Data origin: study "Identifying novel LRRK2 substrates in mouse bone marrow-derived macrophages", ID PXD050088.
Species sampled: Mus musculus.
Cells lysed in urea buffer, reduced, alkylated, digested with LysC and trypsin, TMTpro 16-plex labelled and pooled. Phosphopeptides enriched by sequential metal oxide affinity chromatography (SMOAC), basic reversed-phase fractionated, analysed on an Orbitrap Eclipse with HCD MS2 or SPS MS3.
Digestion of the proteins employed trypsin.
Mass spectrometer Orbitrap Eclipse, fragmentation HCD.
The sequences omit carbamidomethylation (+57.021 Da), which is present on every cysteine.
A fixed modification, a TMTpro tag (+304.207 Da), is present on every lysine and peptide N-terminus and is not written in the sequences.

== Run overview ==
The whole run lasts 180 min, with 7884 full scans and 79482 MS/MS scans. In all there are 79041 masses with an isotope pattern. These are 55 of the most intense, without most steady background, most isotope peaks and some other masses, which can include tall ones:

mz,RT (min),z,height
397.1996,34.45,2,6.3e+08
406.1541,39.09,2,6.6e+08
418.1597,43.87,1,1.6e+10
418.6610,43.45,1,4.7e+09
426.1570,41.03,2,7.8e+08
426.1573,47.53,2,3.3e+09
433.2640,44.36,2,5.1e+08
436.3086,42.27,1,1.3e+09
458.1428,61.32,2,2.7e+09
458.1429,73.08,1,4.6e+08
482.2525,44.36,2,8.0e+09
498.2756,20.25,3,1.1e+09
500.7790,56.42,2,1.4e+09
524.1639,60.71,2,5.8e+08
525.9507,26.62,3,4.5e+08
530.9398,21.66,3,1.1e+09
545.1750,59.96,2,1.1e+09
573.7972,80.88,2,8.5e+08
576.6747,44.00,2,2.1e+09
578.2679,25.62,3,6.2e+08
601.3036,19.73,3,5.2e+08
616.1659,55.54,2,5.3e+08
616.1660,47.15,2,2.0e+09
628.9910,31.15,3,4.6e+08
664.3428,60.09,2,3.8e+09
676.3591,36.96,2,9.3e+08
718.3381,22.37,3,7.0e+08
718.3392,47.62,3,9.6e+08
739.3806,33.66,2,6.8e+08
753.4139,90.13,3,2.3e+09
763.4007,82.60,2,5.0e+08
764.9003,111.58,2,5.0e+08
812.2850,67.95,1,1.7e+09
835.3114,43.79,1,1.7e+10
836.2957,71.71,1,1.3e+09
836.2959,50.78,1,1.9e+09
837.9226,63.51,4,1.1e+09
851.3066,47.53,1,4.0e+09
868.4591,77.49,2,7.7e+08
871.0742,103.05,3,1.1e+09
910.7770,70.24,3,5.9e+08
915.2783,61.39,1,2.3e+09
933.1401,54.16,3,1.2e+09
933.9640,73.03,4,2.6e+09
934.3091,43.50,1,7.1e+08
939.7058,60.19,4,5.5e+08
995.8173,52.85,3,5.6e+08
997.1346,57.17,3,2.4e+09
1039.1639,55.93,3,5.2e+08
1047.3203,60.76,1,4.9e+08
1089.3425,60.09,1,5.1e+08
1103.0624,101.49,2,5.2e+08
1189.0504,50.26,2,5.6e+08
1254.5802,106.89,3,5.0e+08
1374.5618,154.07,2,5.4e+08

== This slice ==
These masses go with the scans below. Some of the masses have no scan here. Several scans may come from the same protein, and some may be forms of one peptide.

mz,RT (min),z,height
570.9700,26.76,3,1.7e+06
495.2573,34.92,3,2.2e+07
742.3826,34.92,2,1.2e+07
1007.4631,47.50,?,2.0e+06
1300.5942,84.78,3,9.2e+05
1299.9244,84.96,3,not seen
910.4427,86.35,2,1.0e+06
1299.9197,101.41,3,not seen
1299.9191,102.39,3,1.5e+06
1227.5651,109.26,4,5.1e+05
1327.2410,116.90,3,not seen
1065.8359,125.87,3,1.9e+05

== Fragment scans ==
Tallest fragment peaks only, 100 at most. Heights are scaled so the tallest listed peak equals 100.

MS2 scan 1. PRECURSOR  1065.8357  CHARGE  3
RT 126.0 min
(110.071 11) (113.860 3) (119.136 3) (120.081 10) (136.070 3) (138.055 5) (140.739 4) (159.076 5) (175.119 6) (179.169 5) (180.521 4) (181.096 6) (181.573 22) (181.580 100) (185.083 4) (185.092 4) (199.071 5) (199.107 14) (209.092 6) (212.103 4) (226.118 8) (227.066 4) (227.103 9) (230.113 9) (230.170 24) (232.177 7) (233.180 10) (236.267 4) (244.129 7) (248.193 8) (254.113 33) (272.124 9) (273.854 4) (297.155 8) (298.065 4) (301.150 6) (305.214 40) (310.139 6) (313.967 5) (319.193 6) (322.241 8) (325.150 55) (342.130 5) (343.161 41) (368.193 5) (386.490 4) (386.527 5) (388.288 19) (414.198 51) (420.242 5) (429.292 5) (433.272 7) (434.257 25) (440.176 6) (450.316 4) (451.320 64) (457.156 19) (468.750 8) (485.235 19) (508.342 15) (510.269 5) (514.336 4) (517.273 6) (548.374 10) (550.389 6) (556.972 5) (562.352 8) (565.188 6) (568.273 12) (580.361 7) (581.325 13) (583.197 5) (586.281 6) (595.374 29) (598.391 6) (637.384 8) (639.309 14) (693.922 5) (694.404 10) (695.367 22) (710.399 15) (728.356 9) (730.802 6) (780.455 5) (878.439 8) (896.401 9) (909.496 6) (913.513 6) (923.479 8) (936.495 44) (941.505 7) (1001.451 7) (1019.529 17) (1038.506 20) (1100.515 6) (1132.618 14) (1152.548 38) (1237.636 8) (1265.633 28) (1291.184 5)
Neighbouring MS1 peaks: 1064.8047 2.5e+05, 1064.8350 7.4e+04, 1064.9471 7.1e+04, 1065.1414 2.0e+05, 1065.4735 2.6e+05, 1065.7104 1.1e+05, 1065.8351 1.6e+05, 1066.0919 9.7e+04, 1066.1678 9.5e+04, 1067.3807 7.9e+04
Interpretation: EFNLDDNIPEDDSGVLT[Phospho]PEDSGK selected as M+1
Est. probability: 99%
Close rivals: none in contention
Source protein: SAM and SH3 domain-containing protein 3 (Sash3, Q8K352)
Peaks accounted for: 120.081 is immonium F, 226.118 is int(SGV-18), 244.129 is int(SGV), 305.214 is cleaved tag, 342.130 is int(PED), 343.161 is int(NLD), 434.257 is b1, 451.320 is y1, 457.156 is int(PEDD), 468.750 is y6^2, 508.342 is y2, 510.269 is y7-98^2, 581.325 is b2, 595.374 is y3, 695.367 is b3, 710.399 is y4, 728.356 is y11-18^2, 923.479 is b5, 936.495 is y6, 1019.529 is y7-98, 1038.506 is b6, 1132.618 is y8-98, 1152.548 is b7, 1237.636 is a8, 1265.633 is b8

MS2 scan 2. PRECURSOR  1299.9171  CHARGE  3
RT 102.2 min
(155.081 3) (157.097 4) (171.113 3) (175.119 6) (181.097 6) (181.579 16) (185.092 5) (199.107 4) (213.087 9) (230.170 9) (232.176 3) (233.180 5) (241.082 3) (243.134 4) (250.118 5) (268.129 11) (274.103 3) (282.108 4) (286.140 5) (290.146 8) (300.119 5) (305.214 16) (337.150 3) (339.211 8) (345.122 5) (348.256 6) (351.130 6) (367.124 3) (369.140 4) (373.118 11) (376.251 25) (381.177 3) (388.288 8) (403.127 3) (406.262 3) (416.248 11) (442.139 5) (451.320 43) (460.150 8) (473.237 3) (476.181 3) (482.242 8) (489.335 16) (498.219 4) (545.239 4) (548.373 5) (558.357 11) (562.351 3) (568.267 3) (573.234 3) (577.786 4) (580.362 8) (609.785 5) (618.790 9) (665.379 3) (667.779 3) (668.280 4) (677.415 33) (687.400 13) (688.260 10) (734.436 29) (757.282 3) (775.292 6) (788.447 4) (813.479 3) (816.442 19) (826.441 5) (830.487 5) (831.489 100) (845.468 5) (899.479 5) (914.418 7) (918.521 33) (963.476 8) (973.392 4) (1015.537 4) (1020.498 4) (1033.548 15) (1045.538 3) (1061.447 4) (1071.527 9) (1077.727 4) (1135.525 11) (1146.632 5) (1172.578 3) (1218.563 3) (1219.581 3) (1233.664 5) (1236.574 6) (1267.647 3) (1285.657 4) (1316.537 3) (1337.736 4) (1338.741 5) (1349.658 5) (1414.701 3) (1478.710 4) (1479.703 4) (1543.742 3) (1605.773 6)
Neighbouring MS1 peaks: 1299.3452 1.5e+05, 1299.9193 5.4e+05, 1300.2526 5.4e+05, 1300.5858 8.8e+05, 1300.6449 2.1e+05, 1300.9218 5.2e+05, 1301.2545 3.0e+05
Interpretation: ALS[Phospho]EEM[Oxidation]GDTLEEGSASPTSPDCSLDSPGPEK
Est. probability: 99%
Close rivals: none in contention
Source protein: SAM and SH3 domain-containing protein 3 (Sash3, Q8K352)
Peaks accounted for: 155.081 is int(PG), 157.097 is int(SP-28), 171.113 is int(PT-28), 181.097 is int(PT-18), 185.092 is int(SP), 199.107 is int(PT), 213.087 is int(PD), 243.134 is int(LE), 268.129 is int(SPT-18), 274.103 is int(GDT), 282.108 is int(SPD-18), 286.140 is int(SPT), 300.119 is int(SPD), 305.214 is cleaved tag, 339.211 is y3^2, 348.256 is a1, 373.118 is int(PDC), 376.251 is b1, 381.177 is int(PGPE), 416.248 is y5^2, 451.320 is y1, 460.150 is int(SPDC), 476.181 is int(DCSL), 489.335 is b2, 498.219 is int(PTSPD), 558.357 is b3-98, 562.351 is y2-18, 573.234 is int(PDCSL), 580.362 is y2, 677.415 is y3, 687.400 is b4-98, 688.260 is int(PDCSLD), 734.436 is y4, 813.479 is y5-18, 816.442 is b5-98, 831.489 is y5, 914.418 is b5, 918.521 is y6, 963.476 is b6-98, 1015.537 is y7-18, 1020.498 is b7-98, 1033.548 is y7, 1061.447 is b6, 1135.525 is b8-98, 1146.632 is y8, 1233.664 is y9, 1236.574 is b9-98, 1316.537 is b9-18, 1349.658 is b10-98, 1478.710 is b11-98, 1479.703 is b11-98 13C, 1605.773 is y12

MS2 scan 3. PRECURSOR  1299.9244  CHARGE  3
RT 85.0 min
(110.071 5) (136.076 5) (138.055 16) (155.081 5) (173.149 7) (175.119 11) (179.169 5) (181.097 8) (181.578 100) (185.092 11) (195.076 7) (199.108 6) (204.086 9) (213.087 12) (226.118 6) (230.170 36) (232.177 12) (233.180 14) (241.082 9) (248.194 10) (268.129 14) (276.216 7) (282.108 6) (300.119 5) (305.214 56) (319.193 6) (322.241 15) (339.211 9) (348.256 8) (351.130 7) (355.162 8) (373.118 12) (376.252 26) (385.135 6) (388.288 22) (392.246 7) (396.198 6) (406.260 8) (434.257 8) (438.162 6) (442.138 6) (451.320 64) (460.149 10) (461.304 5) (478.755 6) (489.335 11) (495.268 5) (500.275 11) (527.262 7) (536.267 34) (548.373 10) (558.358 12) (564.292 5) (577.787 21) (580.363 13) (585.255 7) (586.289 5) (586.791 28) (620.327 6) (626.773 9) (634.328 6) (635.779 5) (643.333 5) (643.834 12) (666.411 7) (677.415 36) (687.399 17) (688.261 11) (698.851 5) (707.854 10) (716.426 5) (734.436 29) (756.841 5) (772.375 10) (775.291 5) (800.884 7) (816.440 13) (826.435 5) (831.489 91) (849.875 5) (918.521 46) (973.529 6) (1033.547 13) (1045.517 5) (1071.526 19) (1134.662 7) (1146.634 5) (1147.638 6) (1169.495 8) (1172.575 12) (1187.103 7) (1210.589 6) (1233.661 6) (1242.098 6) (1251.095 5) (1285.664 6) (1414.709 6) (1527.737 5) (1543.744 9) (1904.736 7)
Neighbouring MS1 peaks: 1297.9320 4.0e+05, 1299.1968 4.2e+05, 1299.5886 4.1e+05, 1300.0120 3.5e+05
Same precursor as scan 2, but 17 min earlier. Shared peaks include scan 2's y3, y3^2, y4, y5, y6, y7, y8 and y9.
Interpretation: ALS[Phospho]EEM[Oxidation]GDTLEEGSASPTSPDCSLDSPGPEK
Est. probability: 90%
Close rivals: none in contention
Source protein: SAM and SH3 domain-containing protein 3 (Sash3, Q8K352)
Peaks accounted for: 282.108 is int(SPD-18), 300.119 is int(SPD), 305.214 is cleaved tag, 339.211 is y3^2, 348.256 is a1, 373.118 is int(PDC), 376.252 is b1, 451.320 is y1, 460.149 is int(SPDC), 489.335 is b2, 558.358 is b3-98, 580.363 is y2, 677.415 is y3, 687.399 is b4-98, 688.261 is int(PDCSLD), 716.426 is y4-18, 734.436 is y4, 816.440 is b5-98, 831.489 is y5, 918.521 is y6, 1033.547 is y7, 1146.634 is y8, 1147.638 is y8 13C, 1233.661 is y9

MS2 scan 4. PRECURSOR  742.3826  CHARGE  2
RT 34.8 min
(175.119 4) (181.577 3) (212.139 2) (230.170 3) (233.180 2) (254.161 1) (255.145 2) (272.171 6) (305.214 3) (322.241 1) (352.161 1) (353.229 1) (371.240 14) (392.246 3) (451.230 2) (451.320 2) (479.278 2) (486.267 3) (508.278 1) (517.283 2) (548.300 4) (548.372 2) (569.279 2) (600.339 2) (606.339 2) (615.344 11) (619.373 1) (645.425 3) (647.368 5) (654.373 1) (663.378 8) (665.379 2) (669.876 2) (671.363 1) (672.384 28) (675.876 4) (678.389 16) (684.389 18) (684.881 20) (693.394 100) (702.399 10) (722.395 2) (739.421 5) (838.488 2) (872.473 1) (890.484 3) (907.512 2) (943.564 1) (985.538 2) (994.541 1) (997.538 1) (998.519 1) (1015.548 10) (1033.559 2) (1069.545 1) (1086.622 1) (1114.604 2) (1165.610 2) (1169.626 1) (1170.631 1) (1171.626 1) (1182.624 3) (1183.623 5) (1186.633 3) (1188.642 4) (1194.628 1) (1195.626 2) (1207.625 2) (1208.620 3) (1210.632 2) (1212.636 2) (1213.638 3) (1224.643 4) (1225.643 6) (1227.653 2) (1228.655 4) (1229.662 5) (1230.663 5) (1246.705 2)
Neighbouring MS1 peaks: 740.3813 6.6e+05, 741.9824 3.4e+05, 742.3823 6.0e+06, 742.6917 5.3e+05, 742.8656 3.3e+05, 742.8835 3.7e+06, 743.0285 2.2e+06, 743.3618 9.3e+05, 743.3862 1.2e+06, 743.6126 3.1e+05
Interpretation: SSS[Phospho]VPRDVPR
Est. probability: 98%
Close rivals: none in contention
Source protein: Microtubule organization protein AKNA (Akna, Q80VW7)
Peaks accounted for: 175.119 is y1, 254.161 is y2-18, 255.145 is y2-17, 272.171 is y2, 305.214 is cleaved tag, 353.229 is y3-18, 371.240 is y3, 392.246 is b1, 479.278 is b2, 486.267 is y4, 508.278 is b7-98^2, 548.300 is b3-98, 606.339 is b9-98^2, 647.368 is b4-98, 693.394 is precursor-98^2, 722.395 is y6-17, 739.421 is y6, 838.488 is y7, 907.512 is y8-98, 994.541 is y9-98, 1015.548 is b7-98

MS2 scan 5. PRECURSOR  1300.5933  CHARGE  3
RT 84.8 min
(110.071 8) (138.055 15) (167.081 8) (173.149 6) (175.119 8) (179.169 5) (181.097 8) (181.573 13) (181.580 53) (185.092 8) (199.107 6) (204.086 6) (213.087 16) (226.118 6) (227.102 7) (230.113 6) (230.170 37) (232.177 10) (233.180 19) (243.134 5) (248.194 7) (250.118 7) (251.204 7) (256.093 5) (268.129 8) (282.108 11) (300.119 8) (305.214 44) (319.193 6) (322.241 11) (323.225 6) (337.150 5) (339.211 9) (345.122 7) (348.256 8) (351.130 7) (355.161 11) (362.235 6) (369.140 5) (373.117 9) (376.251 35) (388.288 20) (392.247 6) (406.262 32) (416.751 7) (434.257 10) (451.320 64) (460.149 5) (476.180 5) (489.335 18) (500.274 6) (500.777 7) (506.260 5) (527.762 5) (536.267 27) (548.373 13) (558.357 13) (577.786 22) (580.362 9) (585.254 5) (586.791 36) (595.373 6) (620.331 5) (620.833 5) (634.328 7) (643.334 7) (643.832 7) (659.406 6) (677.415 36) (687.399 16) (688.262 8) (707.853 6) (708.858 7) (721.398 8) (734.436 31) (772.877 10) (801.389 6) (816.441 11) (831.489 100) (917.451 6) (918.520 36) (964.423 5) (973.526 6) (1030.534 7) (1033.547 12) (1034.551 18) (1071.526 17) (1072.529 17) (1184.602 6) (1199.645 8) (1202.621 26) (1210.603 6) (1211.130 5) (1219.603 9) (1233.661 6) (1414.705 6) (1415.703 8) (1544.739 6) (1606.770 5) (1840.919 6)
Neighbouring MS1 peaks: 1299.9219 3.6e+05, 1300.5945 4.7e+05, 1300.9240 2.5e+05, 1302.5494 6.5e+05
Interpretation: ALS[Phospho]EEM[Oxidation]GDTLEEGSASPTSPDCSLDSPGPEK selected as M+2
Est. probability: 85%
Close rivals: another sequence or form (confidence 15%)
Source protein: SAM and SH3 domain-containing protein 3 (Sash3, Q8K352)
Peaks accounted for: 282.108 is int(SPD-18), 300.119 is int(SPD), 305.214 is cleaved tag, 339.211 is y3^2, 348.256 is a1, 373.117 is int(PDC), 376.251 is b1, 451.320 is y1, 460.149 is int(SPDC), 476.180 is int(DCSL), 489.335 is b2, 558.357 is b3-98, 580.362 is y2, 659.406 is y3-18, 677.415 is y3, 687.399 is b4-98, 688.262 is int(PDCSLD), 734.436 is y4, 816.441 is b5-98, 831.489 is y5, 918.520 is y6, 1033.547 is y7, 1034.551 is y7 13C, 1233.661 is y9

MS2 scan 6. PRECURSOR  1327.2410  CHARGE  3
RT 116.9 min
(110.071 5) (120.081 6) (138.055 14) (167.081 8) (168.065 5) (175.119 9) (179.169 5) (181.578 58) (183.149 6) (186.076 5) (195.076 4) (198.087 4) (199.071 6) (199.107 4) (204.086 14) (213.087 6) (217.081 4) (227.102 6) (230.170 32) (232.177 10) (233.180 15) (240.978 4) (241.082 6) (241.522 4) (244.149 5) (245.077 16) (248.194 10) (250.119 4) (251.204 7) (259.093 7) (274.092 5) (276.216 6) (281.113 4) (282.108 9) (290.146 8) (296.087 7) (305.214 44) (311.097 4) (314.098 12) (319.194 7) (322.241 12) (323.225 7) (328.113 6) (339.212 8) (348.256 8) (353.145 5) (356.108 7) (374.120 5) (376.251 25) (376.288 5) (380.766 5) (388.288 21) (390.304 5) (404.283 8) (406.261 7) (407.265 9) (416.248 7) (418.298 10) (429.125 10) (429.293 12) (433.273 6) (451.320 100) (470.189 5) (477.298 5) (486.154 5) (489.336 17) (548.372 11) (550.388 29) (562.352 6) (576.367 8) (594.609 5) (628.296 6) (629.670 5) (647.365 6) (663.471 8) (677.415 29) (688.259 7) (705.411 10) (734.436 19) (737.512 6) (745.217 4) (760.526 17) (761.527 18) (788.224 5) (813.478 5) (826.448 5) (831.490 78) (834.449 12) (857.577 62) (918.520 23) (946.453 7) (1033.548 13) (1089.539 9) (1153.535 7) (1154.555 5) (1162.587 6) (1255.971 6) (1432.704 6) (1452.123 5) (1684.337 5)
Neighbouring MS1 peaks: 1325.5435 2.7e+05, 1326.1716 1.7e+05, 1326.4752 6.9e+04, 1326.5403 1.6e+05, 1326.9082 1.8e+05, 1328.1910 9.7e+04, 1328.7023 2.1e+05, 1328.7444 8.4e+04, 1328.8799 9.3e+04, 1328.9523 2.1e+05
Interpretation: ALSEEM[Oxidation]GDTLEEGSAS[Phospho]PTS[Phospho]PDCSLDSPGPEK selected as M+2
Est. probability: 25%
Close rivals: ALSEEM[Oxidation]GDT[Phospho]LEEGSAS[Phospho]PTSPDCSLDSPGPEK selected as M+2 (confidence 10%); ALSEEM[Oxidation]GDTLEEGS[Phospho]AS[Phospho]PTSPDCSLDSPGPEK selected as M+2 (confidence 10%); ALSEEM[Oxidation]GDT[Phospho]LEEGSASPTS[Phospho]PDCSLDSPGPEK selected as M+2 (confidence 10%); another sequence or form (confidence 45%)
The peaks do not settle the modification site.
Source protein: SAM and SH3 domain-containing protein 3 (Sash3, Q8K352), if the peptide is right
Peaks accounted for (best match): 305.214 is cleaved tag, 339.212 is y3^2, 348.256 is a1, 376.251 is b1, 416.248 is y5^2, 451.320 is y1, 489.336 is b2, 548.372 is a3, 562.352 is y2-18, 576.367 is b3, 677.415 is y3, 688.259 is int(PDCSLD), 705.411 is b4, 734.436 is y4, 813.478 is y5-18, 831.490 is y5, 834.449 is b5, 918.520 is y6, 1033.548 is y7, 1089.539 is b8-64, 1153.535 is b8, 1432.704 is b11-64

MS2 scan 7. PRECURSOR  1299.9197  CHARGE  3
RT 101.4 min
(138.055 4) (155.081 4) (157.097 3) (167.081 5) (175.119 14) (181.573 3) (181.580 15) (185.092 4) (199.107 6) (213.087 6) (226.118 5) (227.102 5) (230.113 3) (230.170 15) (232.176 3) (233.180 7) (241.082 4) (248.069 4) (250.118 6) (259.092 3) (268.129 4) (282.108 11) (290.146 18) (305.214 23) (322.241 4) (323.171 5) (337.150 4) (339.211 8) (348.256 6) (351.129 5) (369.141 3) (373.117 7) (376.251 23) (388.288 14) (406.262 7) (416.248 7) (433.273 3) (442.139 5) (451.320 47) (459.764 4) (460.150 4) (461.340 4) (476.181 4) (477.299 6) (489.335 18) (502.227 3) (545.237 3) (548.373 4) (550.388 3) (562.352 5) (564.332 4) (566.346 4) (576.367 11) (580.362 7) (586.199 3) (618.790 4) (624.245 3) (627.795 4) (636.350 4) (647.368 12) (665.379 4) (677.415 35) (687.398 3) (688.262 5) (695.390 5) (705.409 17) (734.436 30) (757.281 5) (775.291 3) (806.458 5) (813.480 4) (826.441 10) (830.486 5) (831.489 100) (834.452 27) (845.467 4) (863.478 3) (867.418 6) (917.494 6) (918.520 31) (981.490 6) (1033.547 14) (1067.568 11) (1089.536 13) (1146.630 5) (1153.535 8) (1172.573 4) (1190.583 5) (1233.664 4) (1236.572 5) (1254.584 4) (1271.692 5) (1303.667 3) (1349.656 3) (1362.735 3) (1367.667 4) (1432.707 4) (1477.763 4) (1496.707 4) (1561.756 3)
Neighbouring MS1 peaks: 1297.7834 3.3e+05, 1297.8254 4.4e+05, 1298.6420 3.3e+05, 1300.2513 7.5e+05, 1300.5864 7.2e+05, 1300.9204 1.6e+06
Interpretation: ALSEEM[Oxidation]GDTLEEGSAS[Phospho]PTSPDCSLDSPGPEK
Est. probability: 40%
Close rivals: ALSEEM[Oxidation]GDTLEEGSASPTS[Phospho]PDCSLDSPGPEK (confidence 40%); ALSEEM[Oxidation]GDTLEEGS[Phospho]ASPTSPDCSLDSPGPEK (confidence 10%); ALSEEM[Oxidation]GDTLEEGSASPT[Phospho]SPDCSLDSPGPEK (confidence 5%)
The peaks do not settle the modification site.
Source protein: SAM and SH3 domain-containing protein 3 (Sash3, Q8K352)
Peaks accounted for (best match): 155.081 is int(PG), 157.097 is int(SP-28), 167.081 is int(SP-18), 185.092 is int(SP), 199.107 is int(PT), 213.087 is int(PD), 227.102 is int(PE), 241.082 is int(EE-18), 248.069 is int(CS), 259.092 is int(EE), 305.214 is cleaved tag, 339.211 is y3^2, 348.256 is a1, 373.117 is int(PDC), 376.251 is b1, 416.248 is y5^2, 451.320 is y1, 459.764 is y6^2, 460.150 is int(SPDC), 461.340 is a2, 476.181 is int(DCSL), 489.335 is b2, 548.373 is a3, 562.352 is y2-18, 576.367 is b3, 580.362 is y2, 677.415 is y3, 687.398 is b4-18, 688.262 is int(PDCSLD), 705.409 is b4, 734.436 is y4, 806.458 is a5, 813.480 is y5-18, 831.489 is y5, 834.452 is b5, 917.494 is b6-64, 918.520 is y6, 981.490 is b6, 1033.547 is y7, 1089.536 is b8-64, 1146.630 is y8, 1153.535 is b8, 1190.583 is b9-64, 1233.664 is y9, 1236.572 is b9-18, 1254.584 is b9, 1303.667 is b10-64, 1349.656 is b10-18, 1367.667 is b10, 1432.707 is b11-64, 1496.707 is b11, 1561.756 is b12-64

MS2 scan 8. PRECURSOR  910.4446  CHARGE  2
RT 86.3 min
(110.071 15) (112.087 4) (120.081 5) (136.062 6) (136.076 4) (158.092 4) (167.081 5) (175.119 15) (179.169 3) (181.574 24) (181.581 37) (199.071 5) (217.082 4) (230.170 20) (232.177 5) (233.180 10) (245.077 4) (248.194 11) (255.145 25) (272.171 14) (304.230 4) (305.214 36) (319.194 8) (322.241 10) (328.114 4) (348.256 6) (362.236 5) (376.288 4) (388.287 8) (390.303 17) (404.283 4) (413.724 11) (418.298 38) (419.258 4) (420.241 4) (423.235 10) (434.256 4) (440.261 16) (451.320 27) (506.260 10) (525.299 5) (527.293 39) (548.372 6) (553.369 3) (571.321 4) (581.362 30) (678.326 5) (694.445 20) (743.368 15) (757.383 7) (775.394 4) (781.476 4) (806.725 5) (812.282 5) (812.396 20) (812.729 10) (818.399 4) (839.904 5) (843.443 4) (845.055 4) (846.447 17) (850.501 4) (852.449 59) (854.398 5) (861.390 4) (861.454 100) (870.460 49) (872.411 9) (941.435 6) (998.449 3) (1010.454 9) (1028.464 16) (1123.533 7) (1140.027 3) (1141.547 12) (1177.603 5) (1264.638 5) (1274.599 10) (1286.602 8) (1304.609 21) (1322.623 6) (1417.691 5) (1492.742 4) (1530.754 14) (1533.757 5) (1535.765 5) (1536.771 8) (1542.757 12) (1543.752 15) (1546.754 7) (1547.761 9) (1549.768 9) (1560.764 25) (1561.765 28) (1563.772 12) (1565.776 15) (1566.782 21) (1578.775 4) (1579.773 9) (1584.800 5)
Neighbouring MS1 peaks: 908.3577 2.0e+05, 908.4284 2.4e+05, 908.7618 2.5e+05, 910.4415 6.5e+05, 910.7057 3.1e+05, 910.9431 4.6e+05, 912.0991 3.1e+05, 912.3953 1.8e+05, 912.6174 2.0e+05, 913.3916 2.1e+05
Interpretation: LYLSS[Phospho]ESESPAPR
Est. probability: 98%
Close rivals: none in contention
Source protein: Microtubule organization protein AKNA (Akna, Q80VW7)
Peaks accounted for: 112.087 is immonium R-17, 136.076 is immonium Y, 158.092 is y1-17, 175.119 is y1, 255.145 is y2-17, 272.171 is y2, 305.214 is cleaved tag, 390.303 is a1, 418.298 is b1, 423.235 is y4-17, 440.261 is y4, 527.293 is y5, 553.369 is a2, 581.362 is b2, 694.445 is b3, 743.368 is y7, 781.476 is b4, 850.501 is b5-98, 854.398 is y8-18, 861.454 is precursor-98^2, 872.411 is y8, 941.435 is y9-98, 1028.464 is y10-98, 1141.547 is y11-98, 1304.609 is y12-98

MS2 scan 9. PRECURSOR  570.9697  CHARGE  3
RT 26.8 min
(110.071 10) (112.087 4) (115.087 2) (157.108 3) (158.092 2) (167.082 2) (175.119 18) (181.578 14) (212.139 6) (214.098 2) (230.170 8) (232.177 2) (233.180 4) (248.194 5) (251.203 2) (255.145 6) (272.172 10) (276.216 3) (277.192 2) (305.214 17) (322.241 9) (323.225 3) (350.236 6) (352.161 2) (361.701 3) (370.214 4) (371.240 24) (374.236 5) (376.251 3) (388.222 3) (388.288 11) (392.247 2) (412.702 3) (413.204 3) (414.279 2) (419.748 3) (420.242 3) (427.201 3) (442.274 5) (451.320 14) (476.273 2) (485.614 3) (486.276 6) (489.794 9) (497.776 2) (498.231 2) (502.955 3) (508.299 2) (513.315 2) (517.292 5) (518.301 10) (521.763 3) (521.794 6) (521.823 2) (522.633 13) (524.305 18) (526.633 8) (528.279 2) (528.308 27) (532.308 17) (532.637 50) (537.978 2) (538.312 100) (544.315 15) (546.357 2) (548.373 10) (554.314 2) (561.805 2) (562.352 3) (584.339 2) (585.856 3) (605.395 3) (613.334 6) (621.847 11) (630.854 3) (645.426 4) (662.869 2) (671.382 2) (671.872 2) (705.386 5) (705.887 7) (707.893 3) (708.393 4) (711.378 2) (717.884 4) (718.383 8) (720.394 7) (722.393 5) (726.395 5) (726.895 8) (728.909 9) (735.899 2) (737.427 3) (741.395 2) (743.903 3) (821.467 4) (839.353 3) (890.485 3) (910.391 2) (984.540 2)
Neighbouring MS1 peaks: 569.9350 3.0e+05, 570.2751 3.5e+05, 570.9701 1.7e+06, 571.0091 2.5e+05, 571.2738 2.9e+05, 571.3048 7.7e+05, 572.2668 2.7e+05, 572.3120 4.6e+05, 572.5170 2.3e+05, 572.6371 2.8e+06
Against scan 4, the neutral mass is about 227.14 Da heavier. Recurring here: that scan's y1, y2 and y3.
Interpretation: ARSSS[Phospho]VPRDVPR
Est. probability: 60%
Close rivals: ARSS[Phospho]SVPRDVPR (confidence 30%); ARS[Phospho]SSVPRDVPR (confidence 10%)
The peaks do not settle the modification site.
Source protein: Microtubule organization protein AKNA (Akna, Q80VW7)
Peaks accounted for (best match): 112.087 is immonium R-17, 157.108 is y1-18, 158.092 is y1-17, 175.119 is y1, 255.145 is y2-17, 272.172 is y2, 305.214 is cleaved tag, 361.701 is y6-17^2, 370.214 is y6^2, 371.240 is y3, 376.251 is b1, 388.222 is b5-98^2, 419.748 is y7^2, 497.776 is y9-98^2, 538.312 is precursor-98^3, 621.847 is b9-98^2, 671.382 is b10-98^2, 722.393 is y6-17, 821.467 is y7-17

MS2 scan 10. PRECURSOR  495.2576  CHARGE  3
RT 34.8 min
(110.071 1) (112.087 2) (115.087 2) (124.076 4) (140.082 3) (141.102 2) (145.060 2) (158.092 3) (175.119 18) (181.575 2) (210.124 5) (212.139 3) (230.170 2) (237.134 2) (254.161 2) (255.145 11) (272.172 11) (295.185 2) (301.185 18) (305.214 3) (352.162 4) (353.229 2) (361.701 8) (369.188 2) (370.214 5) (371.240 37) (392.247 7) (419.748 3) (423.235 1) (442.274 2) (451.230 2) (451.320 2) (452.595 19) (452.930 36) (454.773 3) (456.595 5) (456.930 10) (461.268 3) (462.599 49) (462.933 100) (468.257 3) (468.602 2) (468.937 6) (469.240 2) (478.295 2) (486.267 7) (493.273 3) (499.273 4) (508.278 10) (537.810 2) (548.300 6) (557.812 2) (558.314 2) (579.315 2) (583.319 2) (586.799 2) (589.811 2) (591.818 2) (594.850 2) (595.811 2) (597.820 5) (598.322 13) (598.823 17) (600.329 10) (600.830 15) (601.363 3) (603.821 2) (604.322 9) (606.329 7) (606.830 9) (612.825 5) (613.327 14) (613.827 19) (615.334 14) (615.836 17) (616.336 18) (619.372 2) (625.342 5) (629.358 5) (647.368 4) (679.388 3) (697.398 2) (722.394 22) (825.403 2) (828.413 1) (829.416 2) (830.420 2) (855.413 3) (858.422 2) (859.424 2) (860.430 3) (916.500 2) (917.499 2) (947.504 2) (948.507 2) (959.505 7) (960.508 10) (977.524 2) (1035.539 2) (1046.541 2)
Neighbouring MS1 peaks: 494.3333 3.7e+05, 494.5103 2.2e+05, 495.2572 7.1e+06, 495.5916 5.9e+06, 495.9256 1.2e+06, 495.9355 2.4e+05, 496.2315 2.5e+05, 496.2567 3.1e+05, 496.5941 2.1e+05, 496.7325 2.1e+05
The same neutral mass as scan 4, at another charge and at about the same time. A modification may sit on another residue here, which would move the fragments between the two sites. Recurring here: scan 4's b1, y1, y2, y3 and y4.
Interpretation: SS[Phospho]SVPRDVPR
Est. probability: 60%
Close rivals: SSS[Phospho]VPRDVPR (confidence 35%)
The peaks do not settle the modification site.
Source protein: Microtubule organization protein AKNA (Akna, Q80VW7)
Peaks accounted for (best match): 112.087 is immonium R-17, 158.092 is y1-17, 175.119 is y1, 254.161 is y2-18, 255.145 is y2-17, 272.172 is y2, 305.214 is cleaved tag, 353.229 is y3-18, 361.701 is y6-17^2, 369.188 is int(PRD), 370.214 is y6^2, 371.240 is y3, 392.247 is b1, 419.748 is y7^2, 461.268 is b2-98, 462.599 is precursor-98^3, 468.257 is y4-18, 469.240 is y4-17, 486.267 is y4, 508.278 is b7-98^2, 548.300 is b3-98, 557.812 is b8-98^2, 558.314 is b8-98^2 13C, 625.342 is y5-17, 647.368 is b4-98, 722.394 is y6-17

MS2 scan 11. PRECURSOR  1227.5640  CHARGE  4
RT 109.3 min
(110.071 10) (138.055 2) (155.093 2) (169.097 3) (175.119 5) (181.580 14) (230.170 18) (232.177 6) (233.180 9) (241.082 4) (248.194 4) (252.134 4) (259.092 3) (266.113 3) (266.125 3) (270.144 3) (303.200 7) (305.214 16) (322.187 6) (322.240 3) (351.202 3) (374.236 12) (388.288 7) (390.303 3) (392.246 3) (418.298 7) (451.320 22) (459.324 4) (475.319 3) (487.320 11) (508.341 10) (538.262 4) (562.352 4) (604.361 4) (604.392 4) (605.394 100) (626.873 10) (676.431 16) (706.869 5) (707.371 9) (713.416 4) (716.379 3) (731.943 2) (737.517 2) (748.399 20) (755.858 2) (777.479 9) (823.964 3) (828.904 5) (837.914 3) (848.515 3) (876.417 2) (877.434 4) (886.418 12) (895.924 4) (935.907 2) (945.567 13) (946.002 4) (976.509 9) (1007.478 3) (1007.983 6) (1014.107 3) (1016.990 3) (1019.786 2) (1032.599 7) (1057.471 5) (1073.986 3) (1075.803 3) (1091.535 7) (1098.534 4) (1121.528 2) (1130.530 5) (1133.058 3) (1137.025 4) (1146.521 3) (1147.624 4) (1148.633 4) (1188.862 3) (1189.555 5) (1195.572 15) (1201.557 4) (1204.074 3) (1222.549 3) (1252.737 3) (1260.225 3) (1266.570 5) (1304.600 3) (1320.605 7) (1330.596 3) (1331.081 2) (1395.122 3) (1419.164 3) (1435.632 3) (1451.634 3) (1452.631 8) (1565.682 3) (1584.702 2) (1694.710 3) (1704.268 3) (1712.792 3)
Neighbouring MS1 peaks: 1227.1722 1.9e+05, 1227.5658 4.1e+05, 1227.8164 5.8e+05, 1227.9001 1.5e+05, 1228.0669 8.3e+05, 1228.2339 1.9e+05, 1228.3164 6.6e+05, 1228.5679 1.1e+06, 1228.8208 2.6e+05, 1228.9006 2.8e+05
Interpretation: S[Phospho]LPEALRDEDEDDLEEEEEEQDHQGPLEVDSPATAPGK
Est. probability: 90%
Close rivals: none in contention
Source protein: Microtubule organization protein AKNA (Akna, Q80VW7)
Peaks accounted for: 110.071 is immonium H, 252.134 is int(PAT-18), 270.144 is int(PAT), 303.200 is y3^2, 305.214 is cleaved tag, 451.320 is y1, 487.320 is b2-98, 508.341 is y2, 605.394 is y3, 676.431 is y4, 706.869 is b10-98^2, 713.416 is b4-98, 755.858 is b10^2, 777.479 is y5, 828.904 is b12-98^2, 848.515 is y6, 886.418 is b13-98^2, 945.567 is y7, 946.002 is y16-17^2, 1007.478 is b15-98^2, 1007.983 is b15-98^2 13C, 1032.599 is y8, 1147.624 is y9, 1148.633 is y9 13C, 1451.634 is b22-98^2

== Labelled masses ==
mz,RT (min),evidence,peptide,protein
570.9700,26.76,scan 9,ARSSS[Phospho]VPRDVPR (site uncertain),Akna
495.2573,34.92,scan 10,SS[Phospho]SVPRDVPR (site uncertain),Akna
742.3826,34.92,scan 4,SSS[Phospho]VPRDVPR,Akna
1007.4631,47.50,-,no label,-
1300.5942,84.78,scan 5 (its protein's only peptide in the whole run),ALS[Phospho]EEM[Oxidation]GDTLEEGSASPTSPDCSLDSPGPEK selected as M+2,Sash3 (rests on one peptide)
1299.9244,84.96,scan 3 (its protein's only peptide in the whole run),ALS[Phospho]EEM[Oxidation]GDTLEEGSASPTSPDCSLDSPGPEK,Sash3 (rests on one peptide)
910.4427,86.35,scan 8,LYLSS[Phospho]ESESPAPR,Akna
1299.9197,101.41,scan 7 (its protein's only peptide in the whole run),ALSEEM[Oxidation]GDTLEEGSAS[Phospho]PTSPDCSLDSPGPEK (site uncertain),Sash3 (rests on one peptide)
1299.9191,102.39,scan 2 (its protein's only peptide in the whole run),ALS[Phospho]EEM[Oxidation]GDTLEEGSASPTSPDCSLDSPGPEK,Sash3 (rests on one peptide)
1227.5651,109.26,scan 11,S[Phospho]LPEALRDEDEDDLEEEEEEQDHQGPLEVDSPATAPGK,Akna
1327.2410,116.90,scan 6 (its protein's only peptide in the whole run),ALSEEM[Oxidation]GDTLEEGSAS[Phospho]PTS[Phospho]PDCSLDSPGPEK selected as M+2 (only a guess),"Sash3, if the peptide is right (rests on one peptide)"
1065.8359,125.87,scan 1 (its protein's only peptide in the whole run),EFNLDDNIPEDDSGVLT[Phospho]PEDSGK selected as M+1,Sash3 (rests on one peptide)

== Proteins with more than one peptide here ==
- Scans 1, 2, 3, 5 and 7: 2 peptides of SAM and SH3 domain-containing protein 3 (Sash3, Q8K352). These scans cover residues 45-67 and 95-125 of its 380 residues. Scan 6 may belong here too.
- Scans 4, 8, 9, 10 and 11: 4 peptides of Microtubule organization protein AKNA (Akna, Q80VW7). These scans cover residues 753-790 and 1129-1153 of its 1404 residues.